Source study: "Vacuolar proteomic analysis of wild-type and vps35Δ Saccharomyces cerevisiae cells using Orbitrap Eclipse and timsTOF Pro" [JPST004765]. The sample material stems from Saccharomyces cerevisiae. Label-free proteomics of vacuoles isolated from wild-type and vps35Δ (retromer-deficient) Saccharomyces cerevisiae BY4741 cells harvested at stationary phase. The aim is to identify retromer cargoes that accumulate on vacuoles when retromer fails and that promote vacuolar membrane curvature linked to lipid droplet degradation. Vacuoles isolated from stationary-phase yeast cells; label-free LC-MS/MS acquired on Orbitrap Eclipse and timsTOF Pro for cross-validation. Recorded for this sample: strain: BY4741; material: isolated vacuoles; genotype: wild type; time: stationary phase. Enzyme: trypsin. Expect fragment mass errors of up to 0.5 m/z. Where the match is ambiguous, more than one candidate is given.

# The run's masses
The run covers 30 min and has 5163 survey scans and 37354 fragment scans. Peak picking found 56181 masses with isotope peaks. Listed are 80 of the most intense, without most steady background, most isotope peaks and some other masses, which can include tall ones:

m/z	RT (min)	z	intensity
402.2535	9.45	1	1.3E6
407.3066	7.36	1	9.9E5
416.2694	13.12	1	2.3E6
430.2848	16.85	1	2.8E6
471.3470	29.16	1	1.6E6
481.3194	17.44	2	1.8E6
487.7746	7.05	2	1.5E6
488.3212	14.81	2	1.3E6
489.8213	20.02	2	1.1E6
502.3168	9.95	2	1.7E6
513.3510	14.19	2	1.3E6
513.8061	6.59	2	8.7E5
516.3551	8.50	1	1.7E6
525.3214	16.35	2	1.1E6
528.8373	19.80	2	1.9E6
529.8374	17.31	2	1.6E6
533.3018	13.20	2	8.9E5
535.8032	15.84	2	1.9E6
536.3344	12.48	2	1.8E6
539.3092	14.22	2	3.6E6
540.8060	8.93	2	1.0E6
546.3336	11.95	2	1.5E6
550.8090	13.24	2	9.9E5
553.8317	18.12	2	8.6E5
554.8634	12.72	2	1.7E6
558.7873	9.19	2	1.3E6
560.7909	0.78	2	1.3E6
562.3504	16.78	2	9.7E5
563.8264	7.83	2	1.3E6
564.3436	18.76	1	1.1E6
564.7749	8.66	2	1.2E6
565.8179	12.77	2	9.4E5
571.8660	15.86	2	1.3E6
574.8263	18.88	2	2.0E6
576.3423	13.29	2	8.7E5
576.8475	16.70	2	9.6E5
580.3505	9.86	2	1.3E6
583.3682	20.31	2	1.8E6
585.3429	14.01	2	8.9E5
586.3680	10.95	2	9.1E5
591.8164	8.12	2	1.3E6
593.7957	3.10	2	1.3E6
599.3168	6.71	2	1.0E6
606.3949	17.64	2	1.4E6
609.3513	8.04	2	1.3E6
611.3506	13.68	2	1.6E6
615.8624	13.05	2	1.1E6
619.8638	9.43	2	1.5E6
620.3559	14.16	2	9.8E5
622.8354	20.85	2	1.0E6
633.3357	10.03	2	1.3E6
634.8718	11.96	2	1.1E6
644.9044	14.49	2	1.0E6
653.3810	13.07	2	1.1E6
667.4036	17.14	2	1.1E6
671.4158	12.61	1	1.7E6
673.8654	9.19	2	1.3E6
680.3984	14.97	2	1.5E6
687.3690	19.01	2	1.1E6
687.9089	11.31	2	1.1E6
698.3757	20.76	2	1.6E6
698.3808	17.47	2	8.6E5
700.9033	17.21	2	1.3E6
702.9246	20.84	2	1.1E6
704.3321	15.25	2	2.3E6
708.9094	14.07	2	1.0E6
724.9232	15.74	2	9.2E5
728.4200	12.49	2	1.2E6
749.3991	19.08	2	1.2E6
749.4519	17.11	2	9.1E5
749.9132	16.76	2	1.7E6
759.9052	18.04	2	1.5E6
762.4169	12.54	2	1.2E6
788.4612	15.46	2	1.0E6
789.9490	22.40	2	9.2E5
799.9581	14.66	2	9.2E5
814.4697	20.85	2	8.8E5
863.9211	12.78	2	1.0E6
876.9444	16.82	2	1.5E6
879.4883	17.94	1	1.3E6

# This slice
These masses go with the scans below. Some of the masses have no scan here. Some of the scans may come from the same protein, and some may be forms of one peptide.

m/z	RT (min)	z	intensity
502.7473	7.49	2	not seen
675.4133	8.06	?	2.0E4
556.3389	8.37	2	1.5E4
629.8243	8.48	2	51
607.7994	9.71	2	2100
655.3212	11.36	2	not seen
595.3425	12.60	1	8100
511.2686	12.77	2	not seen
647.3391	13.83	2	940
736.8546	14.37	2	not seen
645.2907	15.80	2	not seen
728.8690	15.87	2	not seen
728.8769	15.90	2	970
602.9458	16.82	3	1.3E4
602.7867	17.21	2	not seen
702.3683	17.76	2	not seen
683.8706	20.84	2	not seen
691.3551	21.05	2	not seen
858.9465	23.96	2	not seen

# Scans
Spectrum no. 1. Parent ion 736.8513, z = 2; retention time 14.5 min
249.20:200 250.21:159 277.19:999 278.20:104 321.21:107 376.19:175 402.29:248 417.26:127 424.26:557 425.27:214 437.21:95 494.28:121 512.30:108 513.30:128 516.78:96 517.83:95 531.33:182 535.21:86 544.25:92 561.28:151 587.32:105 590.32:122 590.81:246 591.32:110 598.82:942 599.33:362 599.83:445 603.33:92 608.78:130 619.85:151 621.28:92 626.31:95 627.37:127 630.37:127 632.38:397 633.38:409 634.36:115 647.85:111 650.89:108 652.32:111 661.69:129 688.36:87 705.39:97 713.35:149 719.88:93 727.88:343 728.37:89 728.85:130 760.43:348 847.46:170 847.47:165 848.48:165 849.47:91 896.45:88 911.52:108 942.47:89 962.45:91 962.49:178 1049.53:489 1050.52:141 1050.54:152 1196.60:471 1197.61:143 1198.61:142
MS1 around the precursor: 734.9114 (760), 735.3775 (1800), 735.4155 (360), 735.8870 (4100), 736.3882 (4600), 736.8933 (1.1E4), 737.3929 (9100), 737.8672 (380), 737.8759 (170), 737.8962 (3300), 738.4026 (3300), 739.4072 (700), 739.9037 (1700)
Annotated peaks: {"a(2)+": 249.20, "b(2)+": 277.19, "y(3)+": 402.29, "b(3)+": 424.26, "b(3)+ iso1": 425.27, "y(4)-H2O+": 513.30, "y(4)+": 531.33, "y(10)++": 598.82, "b(5)+": 626.31, "y(5)+": 632.38, "b(6)+": 713.35, "precursor-H2O++": 727.88, "y(6)+": 760.43, "y(7)+": 847.46, "b(8)+": 942.47, "y(8)+": 962.49, "y(9)+": 1049.53, "y(9)+ iso1": 1050.52, "y(10)+": 1196.60, "y(10)+ iso1": 1197.61}
Possible sequences:
1) YIFSDSQTEINR - very high
Source protein: Fatty aldehyde dehydrogenase HFD1 (HFD1, Q04458)

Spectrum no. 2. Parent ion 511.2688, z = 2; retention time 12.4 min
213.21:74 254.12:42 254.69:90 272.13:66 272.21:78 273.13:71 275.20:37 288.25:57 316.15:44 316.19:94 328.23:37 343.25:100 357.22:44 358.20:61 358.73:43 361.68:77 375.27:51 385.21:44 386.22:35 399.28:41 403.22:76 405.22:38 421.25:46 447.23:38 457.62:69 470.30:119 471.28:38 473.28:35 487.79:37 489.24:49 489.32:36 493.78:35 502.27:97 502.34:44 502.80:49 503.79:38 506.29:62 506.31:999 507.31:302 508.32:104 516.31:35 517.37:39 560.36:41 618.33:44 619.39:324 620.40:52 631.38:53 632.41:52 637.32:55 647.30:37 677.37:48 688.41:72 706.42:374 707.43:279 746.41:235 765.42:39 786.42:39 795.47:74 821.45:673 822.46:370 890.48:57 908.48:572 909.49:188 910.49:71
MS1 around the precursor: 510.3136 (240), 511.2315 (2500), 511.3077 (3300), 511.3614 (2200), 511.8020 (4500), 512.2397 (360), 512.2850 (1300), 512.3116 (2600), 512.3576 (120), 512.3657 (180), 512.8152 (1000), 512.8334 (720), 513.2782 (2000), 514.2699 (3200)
Annotated peaks: {"y(2)+": 272.21, "a(3)+": 288.25, "b(3)+": 316.19, "y(3)+": 343.25, "a(4)+": 375.27, "b(4)-H2O+": 385.21, "b(4)+": 403.22, "y(4)-NH3+": 489.24, "precursor-H2O++": 502.27, "y(4)+": 506.31, "y(4)+ iso1": 507.31, "b(5)+": 516.31, "y(5)+": 619.39, "y(5)+ iso1": 620.40, "y(6)-H2O+": 688.41, "y(6)+": 706.42, "y(7)+": 821.45, "y(7)+ iso1": 822.46, "y(8)-H2O+": 890.48, "y(8)+": 908.48, "y(8)+ iso1": 909.49}
Possible sequences:
1) LSDSLYAPR - very high
Source protein: GTP-binding protein RHO4 (RHO4, Q00246)

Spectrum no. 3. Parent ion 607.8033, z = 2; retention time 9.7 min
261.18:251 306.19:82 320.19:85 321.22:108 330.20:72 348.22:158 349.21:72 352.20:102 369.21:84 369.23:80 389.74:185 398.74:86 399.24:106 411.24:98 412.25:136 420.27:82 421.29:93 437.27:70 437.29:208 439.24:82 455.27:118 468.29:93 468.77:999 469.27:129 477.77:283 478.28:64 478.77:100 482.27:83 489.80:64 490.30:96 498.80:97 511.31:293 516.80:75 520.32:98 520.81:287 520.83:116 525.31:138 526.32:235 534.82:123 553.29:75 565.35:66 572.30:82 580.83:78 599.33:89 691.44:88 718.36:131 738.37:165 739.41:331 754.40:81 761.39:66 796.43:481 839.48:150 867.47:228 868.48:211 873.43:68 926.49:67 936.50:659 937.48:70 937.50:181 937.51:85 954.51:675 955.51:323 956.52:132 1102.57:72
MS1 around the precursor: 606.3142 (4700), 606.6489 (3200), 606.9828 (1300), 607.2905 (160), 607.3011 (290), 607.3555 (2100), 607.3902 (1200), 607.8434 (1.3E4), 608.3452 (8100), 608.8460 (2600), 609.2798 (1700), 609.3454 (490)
Annotated peaks: {"b(2)+": 261.18, "a(3)+": 320.19, "b(3)-H2O+": 330.20, "b(3)+": 348.22, "y(3)+": 349.21, "b(5)-H2O+": 572.30, "y(6)+": 739.41, "y(7)+": 867.47, "b(8)-NH3+ or y(8)-H2O+": 936.50, "y(8)+": 954.51, "y(8)+ iso1": 955.51}
Possible sequences:
1) M[+15.9949]LSKNLYSN[+0.9840]K - moderate
2) M[+15.9949]LSKN[+0.9840]LYSNK - very low
The doubt is over which residue is modified.
Source protein: Rotenone-insensitive NADH-ubiquinone oxidoreductase, mitochondrial (NDI1, P32340)

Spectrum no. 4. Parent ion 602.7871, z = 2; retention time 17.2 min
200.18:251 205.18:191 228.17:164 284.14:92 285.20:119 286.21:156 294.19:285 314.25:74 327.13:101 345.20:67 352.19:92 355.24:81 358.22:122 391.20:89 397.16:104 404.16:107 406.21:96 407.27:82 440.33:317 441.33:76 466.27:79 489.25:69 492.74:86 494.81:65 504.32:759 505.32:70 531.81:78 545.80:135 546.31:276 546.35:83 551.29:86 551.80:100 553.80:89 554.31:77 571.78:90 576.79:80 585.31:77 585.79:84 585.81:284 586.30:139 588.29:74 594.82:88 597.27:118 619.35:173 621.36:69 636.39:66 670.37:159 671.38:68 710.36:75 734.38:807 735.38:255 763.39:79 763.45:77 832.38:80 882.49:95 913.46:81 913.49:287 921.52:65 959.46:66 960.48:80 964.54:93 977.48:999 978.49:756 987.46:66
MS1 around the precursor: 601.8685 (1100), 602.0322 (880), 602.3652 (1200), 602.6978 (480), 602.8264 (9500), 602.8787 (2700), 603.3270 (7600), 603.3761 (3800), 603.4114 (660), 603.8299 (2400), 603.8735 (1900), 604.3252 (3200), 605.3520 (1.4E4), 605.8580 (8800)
Annotated peaks: {"a(2)+": 200.18, "b(2)+": 228.17, "b(3)+": 285.20, "y(2)+": 294.19, "y(3)+": 407.27, "y(8)++": 489.25, "y(4)+": 504.32, "y(4)+ iso1": 505.32, "y(9)++": 545.80, "b(5)+": 586.30, "y(5)+": 619.35, "y(6)+": 734.38, "y(6)+ iso1": 735.38, "y(8)-H2O+": 959.46, "y(8)-NH3+": 960.48, "y(8)+": 977.48, "y(8)+ iso1": 978.49}
Possible sequences:
1) NIGWDDPLM[+15.9949]K - very high
Source protein: Fatty aldehyde dehydrogenase HFD1 (HFD1, Q04458)

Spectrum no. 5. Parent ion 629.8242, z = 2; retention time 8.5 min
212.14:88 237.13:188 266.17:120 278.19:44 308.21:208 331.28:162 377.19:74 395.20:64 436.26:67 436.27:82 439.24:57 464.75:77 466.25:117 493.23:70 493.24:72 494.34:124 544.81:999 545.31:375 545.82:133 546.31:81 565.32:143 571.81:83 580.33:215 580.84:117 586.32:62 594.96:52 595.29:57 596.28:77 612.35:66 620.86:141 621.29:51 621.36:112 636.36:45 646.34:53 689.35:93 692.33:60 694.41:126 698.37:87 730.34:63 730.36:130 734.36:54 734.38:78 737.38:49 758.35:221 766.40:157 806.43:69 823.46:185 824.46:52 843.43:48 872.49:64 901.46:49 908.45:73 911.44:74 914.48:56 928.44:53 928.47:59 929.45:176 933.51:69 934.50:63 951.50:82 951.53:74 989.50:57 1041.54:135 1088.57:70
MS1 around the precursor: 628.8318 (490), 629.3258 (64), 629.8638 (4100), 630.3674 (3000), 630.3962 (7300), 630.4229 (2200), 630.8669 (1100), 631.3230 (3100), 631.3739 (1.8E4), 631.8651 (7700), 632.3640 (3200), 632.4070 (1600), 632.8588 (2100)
Annotated peaks: {"b(3)+": 308.21, "y(3)+": 331.28, "b(4)+": 436.27, "y(4)+": 494.34, "y(9)++": 544.81, "b(5)+": 565.32, "y(10)++": 580.33, "precursor-H2O++": 620.86, "b(6)+": 636.36, "y(6)+": 694.41, "a(7)+": 737.38, "y(7)-NH3+": 806.43, "y(7)+": 823.46, "y(7)+ iso1": 824.46, "b(8)-NH3+": 911.44, "b(8)+": 928.47, "y(8)-H2O+": 933.51, "y(8)+": 951.50, "b(9)+": 1041.54, "y(9)+": 1088.57}
Possible sequences:
1) VAHQEAEYLAK - very high
Source protein: Rotenone-insensitive NADH-ubiquinone oxidoreductase, mitochondrial (NDI1, P32340)

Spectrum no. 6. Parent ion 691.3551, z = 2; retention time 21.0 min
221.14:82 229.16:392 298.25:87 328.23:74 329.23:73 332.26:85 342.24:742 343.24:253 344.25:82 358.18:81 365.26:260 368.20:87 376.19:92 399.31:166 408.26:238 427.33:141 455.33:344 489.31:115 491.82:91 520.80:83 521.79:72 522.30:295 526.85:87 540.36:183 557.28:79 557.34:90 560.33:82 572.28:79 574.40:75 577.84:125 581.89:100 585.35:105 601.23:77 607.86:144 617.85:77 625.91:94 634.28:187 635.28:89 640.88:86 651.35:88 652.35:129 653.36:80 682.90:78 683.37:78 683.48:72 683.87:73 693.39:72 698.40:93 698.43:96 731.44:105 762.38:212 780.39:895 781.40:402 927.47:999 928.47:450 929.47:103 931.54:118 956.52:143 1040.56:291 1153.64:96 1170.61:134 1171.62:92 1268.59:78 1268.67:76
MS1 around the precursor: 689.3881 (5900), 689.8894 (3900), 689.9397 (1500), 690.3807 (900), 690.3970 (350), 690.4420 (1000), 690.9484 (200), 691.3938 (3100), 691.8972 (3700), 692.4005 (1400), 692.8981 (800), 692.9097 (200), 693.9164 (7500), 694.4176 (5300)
Annotated peaks: {"b(2)+": 229.16, "b(3)+": 342.24, "y(3)+": 408.26, "a(4)+": 427.33, "b(4)+": 455.33, "y(8)++": 520.80, "y(4)+": 522.30, "a(5)+": 574.40, "y(5)-NH3+": 634.28, "y(5)-NH3+ iso1": 635.28, "y(5)+": 651.35, "b(6)+": 731.44, "y(6)-H2O+": 762.38, "y(6)+": 780.39, "y(6)+ iso1": 781.40, "y(7)+": 927.47, "y(7)+ iso1": 928.47, "b(8)-H2O+": 956.52, "y(8)+": 1040.56, "y(9)+": 1153.64, "y(10)+": 1268.59}
Possible sequences:
1) IDLLFEENNFK - very high
Source protein: Rotenone-insensitive NADH-ubiquinone oxidoreductase, mitochondrial (NDI1, P32340)

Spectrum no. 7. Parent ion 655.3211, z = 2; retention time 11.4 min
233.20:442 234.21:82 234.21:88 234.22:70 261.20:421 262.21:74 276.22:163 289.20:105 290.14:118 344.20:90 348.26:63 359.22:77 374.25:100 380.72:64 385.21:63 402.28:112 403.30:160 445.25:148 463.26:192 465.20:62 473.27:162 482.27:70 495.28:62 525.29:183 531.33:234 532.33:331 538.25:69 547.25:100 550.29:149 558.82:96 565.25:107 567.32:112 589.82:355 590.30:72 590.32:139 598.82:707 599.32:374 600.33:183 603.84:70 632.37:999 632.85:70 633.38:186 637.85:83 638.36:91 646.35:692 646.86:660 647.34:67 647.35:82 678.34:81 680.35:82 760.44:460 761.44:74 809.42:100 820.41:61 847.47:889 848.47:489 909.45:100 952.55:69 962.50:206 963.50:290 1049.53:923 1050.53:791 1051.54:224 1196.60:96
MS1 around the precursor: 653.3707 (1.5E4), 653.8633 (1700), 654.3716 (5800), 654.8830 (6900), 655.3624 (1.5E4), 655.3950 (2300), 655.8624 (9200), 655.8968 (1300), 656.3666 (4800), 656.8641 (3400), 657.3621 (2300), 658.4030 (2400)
Compared with scan 1, this peptide measures about 163.06 Da lighter. The peaks in common include that scan's y(4)+, y(5)+, y(6)+, y(7)+, y(8)+, y(9)+, y(10)+ and y(10)++. Shifted by that mass: scan 1's b(3)+ to 261.20 (b(2)+ here), b(5)+ to 463.26 (b(4)+ here), b(6)+ to 550.29 (b(5)+ here).
Annotated peaks: {"a(2)+": 233.20, "b(2)+": 261.20, "y(2)+": 289.20, "b(3)+": 348.26, "y(6)++": 380.72, "y(3)-NH3+": 385.21, "y(3)+": 402.28, "b(4)-H2O+": 445.25, "b(4)+": 463.26, "y(9)++": 525.29, "y(4)+": 531.33, "b(5)-H2O+": 532.33, "b(5)+": 550.29, "y(10)++": 598.82, "y(5)+": 632.37, "precursor-H2O++": 646.35, "b(6)+": 678.34, "y(6)+": 760.44, "y(7)+": 847.47, "y(7)+ iso1": 848.47, "y(8)+": 962.50, "y(9)+": 1049.53, "y(10)+": 1196.60}
Possible sequences:
1) IFSDSQTEINR - very high
Source protein: Fatty aldehyde dehydrogenase HFD1 (HFD1, Q04458)

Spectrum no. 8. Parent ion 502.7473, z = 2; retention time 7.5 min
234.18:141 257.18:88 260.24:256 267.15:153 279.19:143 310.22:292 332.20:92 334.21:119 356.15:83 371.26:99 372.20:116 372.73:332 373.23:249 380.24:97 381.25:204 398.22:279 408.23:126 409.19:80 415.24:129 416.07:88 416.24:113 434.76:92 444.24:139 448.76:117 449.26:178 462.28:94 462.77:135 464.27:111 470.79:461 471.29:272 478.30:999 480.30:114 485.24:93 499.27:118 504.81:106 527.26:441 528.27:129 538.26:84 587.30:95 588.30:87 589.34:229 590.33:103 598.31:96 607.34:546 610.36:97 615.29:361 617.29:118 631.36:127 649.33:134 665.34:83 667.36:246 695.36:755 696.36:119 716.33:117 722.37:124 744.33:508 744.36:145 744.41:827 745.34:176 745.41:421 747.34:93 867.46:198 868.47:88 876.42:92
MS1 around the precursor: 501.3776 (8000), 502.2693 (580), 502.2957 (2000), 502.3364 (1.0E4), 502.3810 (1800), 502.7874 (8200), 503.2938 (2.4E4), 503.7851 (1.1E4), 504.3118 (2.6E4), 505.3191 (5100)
Annotated peaks: {"y(2)+": 310.22, "y(6)++": 372.73, "b(3)-H2O+": 380.24, "y(3)+": 381.25, "b(3)+": 398.22, "y(4)+": 478.30, "b(4)+": 527.26, "b(4)+ iso1": 528.27, "y(5)-H2O+": 589.34, "y(5)+": 607.34, "b(6)+": 695.36, "b(6)+ iso1": 696.36, "y(6)+": 744.41, "y(6)+ iso1": 745.34}
Possible sequences:
1) M[+15.9949]IHEPAYK - very high
Source protein: Fatty aldehyde dehydrogenase HFD1 (HFD1, Q04458)

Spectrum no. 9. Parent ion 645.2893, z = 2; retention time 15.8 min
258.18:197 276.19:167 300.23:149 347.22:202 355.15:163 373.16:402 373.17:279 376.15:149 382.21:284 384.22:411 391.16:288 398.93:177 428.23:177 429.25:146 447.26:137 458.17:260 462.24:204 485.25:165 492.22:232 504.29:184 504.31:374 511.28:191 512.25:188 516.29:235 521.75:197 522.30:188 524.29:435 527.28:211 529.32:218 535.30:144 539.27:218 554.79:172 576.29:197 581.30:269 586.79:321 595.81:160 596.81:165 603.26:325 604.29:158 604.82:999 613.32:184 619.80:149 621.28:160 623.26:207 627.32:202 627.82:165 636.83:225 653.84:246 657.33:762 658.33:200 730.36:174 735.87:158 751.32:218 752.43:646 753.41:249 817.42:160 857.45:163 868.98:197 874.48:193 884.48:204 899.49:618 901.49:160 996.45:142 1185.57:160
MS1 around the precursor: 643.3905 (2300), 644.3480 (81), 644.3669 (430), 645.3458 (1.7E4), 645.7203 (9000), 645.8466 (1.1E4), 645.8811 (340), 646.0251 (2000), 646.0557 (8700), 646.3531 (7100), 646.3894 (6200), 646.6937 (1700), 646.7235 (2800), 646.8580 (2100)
Annotated peaks: {"y(2)-H2O+": 258.18, "y(2)+": 276.19, "b(3)-H2O+": 373.16, "b(3)+": 391.16, "y(4)+": 504.31, "b(5)-H2O+": 621.28, "y(6)+": 752.43, "y(6)+ iso1": 753.41, "y(7)+": 899.49, "b(8)-H2O+": 996.45}
Possible sequences:
1) ENM[+15.9949]FTFEVEK - high
Source protein: Threonine--tRNA ligase, cytoplasmic (THS1, P04801)

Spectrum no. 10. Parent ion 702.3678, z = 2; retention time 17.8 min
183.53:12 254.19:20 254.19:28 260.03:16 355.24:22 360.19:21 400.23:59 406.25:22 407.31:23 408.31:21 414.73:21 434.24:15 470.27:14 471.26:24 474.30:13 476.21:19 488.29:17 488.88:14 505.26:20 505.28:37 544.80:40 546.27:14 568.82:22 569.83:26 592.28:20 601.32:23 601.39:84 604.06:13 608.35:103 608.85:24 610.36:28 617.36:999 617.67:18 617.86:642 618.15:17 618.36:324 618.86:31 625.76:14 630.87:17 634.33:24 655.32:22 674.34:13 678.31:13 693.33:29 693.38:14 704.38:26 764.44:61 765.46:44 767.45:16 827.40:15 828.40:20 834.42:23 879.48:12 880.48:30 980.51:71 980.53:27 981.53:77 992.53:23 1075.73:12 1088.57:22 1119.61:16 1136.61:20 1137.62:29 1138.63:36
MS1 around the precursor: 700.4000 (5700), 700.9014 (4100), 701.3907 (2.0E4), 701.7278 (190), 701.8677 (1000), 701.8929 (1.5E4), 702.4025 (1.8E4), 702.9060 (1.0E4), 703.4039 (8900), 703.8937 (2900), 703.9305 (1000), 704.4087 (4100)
Annotated peaks: {"b(5)-H2O+": 406.25, "y(3)+": 407.31, "y(10)++": 568.82, "y(5)+": 601.39, "y(11)-H2O++": 608.35, "y(11)++": 617.36, "y(6)+": 764.44, "y(8)+": 980.51, "y(10)+": 1136.61}
Possible sequences:
1) GIPGVTDYGHFLK - very high
Source protein: Rotenone-insensitive NADH-ubiquinone oxidoreductase, mitochondrial (NDI1, P32340)

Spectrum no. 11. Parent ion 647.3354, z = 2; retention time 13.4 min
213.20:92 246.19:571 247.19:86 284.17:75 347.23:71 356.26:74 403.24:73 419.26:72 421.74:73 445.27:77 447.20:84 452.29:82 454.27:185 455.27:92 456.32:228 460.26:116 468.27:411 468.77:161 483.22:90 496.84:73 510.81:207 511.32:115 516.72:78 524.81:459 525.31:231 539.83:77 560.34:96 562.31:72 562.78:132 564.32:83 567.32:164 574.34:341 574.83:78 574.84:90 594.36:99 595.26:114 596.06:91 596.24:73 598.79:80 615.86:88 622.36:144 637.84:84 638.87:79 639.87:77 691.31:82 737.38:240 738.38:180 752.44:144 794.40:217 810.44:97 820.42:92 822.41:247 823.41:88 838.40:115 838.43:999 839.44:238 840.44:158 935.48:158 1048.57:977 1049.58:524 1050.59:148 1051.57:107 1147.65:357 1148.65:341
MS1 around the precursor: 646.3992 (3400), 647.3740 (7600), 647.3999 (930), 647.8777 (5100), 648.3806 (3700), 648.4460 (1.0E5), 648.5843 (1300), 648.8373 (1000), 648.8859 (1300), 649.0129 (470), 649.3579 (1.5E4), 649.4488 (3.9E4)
Annotated peaks: {"y(2)+": 246.19, "b(3)+": 356.26, "y(4)+": 456.32, "b(8)++": 468.27, "b(9)++": 524.81, "b(10)++": 574.34, "a(5)+": 594.36, "b(5)+": 622.36, "b(6)+": 737.38, "a(7)+": 810.44, "b(7)-H2O+": 820.42, "b(7)+": 838.43, "b(7)+ iso1": 839.44, "b(8)+": 935.48, "b(9)+": 1048.57, "b(9)+ iso1": 1049.58, "b(10)+": 1147.65}
Possible sequences:
1) IIEEHDTPLVQ - very high
Source protein: Fatty aldehyde dehydrogenase HFD1 (HFD1, Q04458)

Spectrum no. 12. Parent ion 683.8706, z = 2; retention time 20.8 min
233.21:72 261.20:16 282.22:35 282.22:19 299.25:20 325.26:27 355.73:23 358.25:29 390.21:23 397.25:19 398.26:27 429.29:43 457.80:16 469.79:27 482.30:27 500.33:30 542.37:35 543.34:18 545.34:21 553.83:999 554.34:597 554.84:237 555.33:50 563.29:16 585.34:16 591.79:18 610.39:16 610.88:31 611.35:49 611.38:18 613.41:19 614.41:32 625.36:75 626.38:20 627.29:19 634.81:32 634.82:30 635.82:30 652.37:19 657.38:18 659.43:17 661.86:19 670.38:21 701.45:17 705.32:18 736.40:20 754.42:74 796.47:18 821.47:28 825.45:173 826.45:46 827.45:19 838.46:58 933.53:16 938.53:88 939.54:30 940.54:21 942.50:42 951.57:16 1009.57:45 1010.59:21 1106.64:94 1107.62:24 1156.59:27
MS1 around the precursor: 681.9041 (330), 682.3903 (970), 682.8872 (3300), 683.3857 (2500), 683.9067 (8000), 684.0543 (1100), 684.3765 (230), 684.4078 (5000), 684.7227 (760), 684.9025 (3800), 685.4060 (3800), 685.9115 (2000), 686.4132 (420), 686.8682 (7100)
Annotated peaks: {"a(2)+": 233.21, "b(3)+": 358.25, "y(3)+": 397.25, "b(4)+": 429.29, "y(8)++": 469.79, "b(5)+": 542.37, "y(10)++": 553.83, "b(6)+": 613.41, "y(5)+": 625.36, "y(5)+ iso1": 626.38, "y(6)+": 754.42, "y(7)+": 825.45, "y(7)+ iso1": 826.45, "y(8)+": 938.53, "y(8)+ iso1": 939.54, "y(9)+": 1009.57, "y(9)+ iso1": 1010.59, "y(10)+": 1106.64, "y(10)+ iso1": 1107.62}
Possible sequences:
1) FLPALAEEVQIH - very high
Source protein: Rotenone-insensitive NADH-ubiquinone oxidoreductase, mitochondrial (NDI1, P32340)

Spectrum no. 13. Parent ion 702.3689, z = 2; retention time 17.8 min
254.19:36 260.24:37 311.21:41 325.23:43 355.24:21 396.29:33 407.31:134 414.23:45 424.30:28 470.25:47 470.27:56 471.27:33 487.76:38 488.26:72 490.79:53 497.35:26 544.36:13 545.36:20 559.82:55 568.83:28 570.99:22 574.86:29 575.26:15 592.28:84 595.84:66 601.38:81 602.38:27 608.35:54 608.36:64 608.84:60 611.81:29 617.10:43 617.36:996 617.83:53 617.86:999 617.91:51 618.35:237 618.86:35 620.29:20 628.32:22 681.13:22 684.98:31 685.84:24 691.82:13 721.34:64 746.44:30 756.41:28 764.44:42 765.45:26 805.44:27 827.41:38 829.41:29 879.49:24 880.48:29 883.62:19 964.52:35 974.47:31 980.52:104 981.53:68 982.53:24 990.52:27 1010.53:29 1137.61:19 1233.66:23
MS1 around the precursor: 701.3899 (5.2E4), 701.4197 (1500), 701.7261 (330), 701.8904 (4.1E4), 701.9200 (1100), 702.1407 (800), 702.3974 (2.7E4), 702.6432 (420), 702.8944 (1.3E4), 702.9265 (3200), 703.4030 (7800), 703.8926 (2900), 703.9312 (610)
Same precursor as scan 10 and at about the same time. The peaks in common include scan 10's y(3)+, y(5)+, y(6)+, y(8)+, y(10)++ and y(11)++.
Annotated peaks: {"y(2)+": 260.24, "b(4)+": 325.23, "a(5)+": 396.29, "y(3)+": 407.31, "b(5)+": 424.30, "a(6)+": 497.35, "y(4)+": 544.36, "y(10)++": 568.83, "y(5)+": 601.38, "y(5)+ iso1": 602.38, "y(11)++": 617.36, "y(6)-H2O+": 746.44, "y(6)+": 764.44, "y(6)+ iso1": 765.45, "y(7)+": 879.49, "y(8)+": 980.52, "y(8)+ iso1": 981.53, "y(11)+": 1233.66}
Possible sequences:
1) GIPGVTDYGHFLK - very high
Source protein: Rotenone-insensitive NADH-ubiquinone oxidoreductase, mitochondrial (NDI1, P32340)

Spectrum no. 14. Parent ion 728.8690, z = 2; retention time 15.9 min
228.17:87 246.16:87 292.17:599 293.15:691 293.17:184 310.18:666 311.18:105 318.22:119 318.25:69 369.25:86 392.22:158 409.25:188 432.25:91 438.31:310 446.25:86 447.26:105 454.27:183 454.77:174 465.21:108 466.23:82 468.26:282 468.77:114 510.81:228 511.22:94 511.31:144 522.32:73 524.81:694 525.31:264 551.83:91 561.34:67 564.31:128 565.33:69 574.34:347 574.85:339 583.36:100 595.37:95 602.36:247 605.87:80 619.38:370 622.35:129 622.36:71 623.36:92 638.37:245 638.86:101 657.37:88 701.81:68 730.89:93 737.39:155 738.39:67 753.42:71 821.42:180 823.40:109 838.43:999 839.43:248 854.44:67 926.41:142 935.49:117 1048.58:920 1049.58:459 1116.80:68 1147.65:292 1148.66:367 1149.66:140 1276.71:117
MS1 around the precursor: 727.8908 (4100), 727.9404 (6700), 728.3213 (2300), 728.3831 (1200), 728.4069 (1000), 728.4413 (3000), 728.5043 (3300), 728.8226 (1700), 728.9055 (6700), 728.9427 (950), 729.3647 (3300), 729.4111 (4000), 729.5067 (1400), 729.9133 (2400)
Relative to scan 11, the neutral mass is about 163.07 Da heavier. Recurring here: that scan's b(5)+, b(6)+, b(7)+, b(8)+, b(9)+, b(9)++, b(10)+ and b(10)++. Shifted by that mass: scan 11's y(2)+ to 409.25 (y(3)+ here), y(4)+ to 619.38 (y(5)+ here).
Annotated peaks: {"y(2)-H2O+": 292.17, "y(2)-NH3+": 293.15, "y(2)+": 310.18, "b(6)++": 369.25, "y(3)-NH3+": 392.22, "y(3)+": 409.25, "b(8)++ or b(4)-NH3+": 468.26, "y(4)+": 522.32, "b(9)++": 524.81, "b(10)++": 574.34, "y(5)-NH3+": 602.36, "y(5)+": 619.38, "b(5)+": 622.35, "b(11)++": 638.37, "b(6)+": 737.39, "b(6)+ iso1": 738.39, "b(7)+": 838.43, "b(7)+ iso1": 839.43, "b(8)+": 935.49, "b(9)+": 1048.58, "b(9)+ iso1": 1049.58, "b(10)+": 1147.65}
Possible sequences:
1) IIEEHDTPLVQY - very high
Source protein: Fatty aldehyde dehydrogenase HFD1 (HFD1, Q04458)

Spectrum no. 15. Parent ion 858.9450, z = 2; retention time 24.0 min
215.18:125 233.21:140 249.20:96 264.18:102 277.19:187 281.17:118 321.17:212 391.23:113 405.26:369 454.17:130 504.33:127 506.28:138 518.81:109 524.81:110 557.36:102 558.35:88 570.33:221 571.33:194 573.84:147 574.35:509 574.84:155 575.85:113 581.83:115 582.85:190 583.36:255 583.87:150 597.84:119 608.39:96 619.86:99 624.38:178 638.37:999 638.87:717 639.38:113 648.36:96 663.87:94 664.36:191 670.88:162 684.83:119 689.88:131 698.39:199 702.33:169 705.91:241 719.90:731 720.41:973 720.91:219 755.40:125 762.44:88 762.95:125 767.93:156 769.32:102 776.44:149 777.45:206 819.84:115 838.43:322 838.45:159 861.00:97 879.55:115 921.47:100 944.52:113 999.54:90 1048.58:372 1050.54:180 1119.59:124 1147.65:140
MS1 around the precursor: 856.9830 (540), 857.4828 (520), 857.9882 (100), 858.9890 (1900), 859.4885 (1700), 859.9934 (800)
Compared with scan 14, the neutral mass is about 260.15 Da heavier. Recurring here: that scan's b(7)+, b(9)+, b(10)+, b(10)++ and b(11)++. Shifted by that mass: scan 14's y(2)+ to 570.33 (y(4)+ here), y(5)+ to 879.55 (y(7)+ here).
Annotated peaks: {"y(4)+": 570.33, "b(10)++": 574.35, "b(11)++": 638.37, "b(12)++": 719.90, "b(7)+": 838.43, "y(7)+": 879.55, "b(9)+": 1048.58, "b(10)+": 1147.65}
Possible sequences:
1) IIEEHDTPLVQYIF - low
Source protein: Fatty aldehyde dehydrogenase HFD1 (HFD1, Q04458), if the peptide is right

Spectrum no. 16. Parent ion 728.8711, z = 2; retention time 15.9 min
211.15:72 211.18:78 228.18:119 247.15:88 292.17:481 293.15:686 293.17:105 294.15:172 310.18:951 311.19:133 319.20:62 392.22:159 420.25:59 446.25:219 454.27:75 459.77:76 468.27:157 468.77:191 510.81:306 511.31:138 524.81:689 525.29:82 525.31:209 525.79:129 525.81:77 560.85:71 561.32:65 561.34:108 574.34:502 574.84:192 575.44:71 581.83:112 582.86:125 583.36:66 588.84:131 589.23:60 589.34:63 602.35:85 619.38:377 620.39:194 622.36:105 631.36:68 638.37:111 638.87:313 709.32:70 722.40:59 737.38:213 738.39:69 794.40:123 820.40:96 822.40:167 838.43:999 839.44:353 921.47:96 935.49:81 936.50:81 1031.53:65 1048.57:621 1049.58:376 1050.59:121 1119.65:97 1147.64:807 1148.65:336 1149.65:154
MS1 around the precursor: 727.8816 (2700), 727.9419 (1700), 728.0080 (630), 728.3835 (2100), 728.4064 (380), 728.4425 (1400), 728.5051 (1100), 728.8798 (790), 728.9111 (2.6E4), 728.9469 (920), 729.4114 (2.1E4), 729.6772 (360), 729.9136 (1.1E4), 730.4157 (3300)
The same precursor as scan 14 and at about the same time. The peaks in common include that scan's b(8)+, b(9)+, b(9)++, b(10)+, b(10)++, b(11)++, y(2)+ and y(5)+.
Annotated peaks: {"y(2)-H2O+": 292.17, "y(2)-NH3+": 293.15, "y(2)+": 310.18, "y(3)-NH3+": 392.22, "b(8)++ or b(4)-NH3+": 468.27, "b(9)++": 524.81, "b(10)++": 574.34, "y(5)-NH3+": 602.35, "y(5)+": 619.38, "y(5)+ iso1": 620.39, "b(5)+": 622.36, "b(11)++": 638.37, "a(6)+": 709.32, "b(6)+": 737.38, "b(6)+ iso1": 738.39, "b(7)-H2O+": 820.40, "b(7)+": 838.43, "b(7)+ iso1": 839.44, "b(8)+": 935.49, "b(9)-NH3+": 1031.53, "b(9)+": 1048.57, "b(9)+ iso1": 1049.58, "a(10)+": 1119.65, "b(10)+": 1147.64, "b(10)+ iso1": 1148.65}
Possible sequences:
1) IIEEHDTPLVQY - very high
Source protein: Fatty aldehyde dehydrogenase HFD1 (HFD1, Q04458)

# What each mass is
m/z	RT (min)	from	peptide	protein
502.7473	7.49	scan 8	M[+15.9949]IHEPAYK	HFD1
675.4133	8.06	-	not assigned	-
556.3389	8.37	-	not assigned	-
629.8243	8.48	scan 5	VAHQEAEYLAK	NDI1
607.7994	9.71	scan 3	M[+15.9949]LSKNLYSN[+0.9840]K (site uncertain)	NDI1
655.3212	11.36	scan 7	IFSDSQTEINR	HFD1
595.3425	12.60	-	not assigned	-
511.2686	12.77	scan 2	LSDSLYAPR	RHO4
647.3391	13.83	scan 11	IIEEHDTPLVQ	HFD1
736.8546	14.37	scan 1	YIFSDSQTEINR	HFD1
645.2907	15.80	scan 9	ENM[+15.9949]FTFEVEK	THS1
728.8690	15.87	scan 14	IIEEHDTPLVQY	HFD1
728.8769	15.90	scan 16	IIEEHDTPLVQY	HFD1
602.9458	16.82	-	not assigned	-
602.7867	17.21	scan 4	NIGWDDPLM[+15.9949]K	HFD1
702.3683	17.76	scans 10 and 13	GIPGVTDYGHFLK	NDI1
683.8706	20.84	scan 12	FLPALAEEVQIH	NDI1
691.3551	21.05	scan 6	IDLLFEENNFK	NDI1
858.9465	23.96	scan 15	IIEEHDTPLVQYIF (uncertain)	HFD1, if the peptide is right

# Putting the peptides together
- Scans 1, 4, 7, 8, 11, 14 and 16: 6 peptides of Fatty aldehyde dehydrogenase HFD1 (HFD1, Q04458). These scans cover residues 313-320, 358-367 and 390-412 of its 532 residues. Scan 15 may belong here too.
- Scans 3, 5, 6, 10, 12 and 13: 5 peptides of Rotenone-insensitive NADH-ubiquinone oxidoreductase, mitochondrial (NDI1, P32340). These scans cover residues 1-10, 184-196, 258-269, 395-405 and 427-437 of its 513 residues.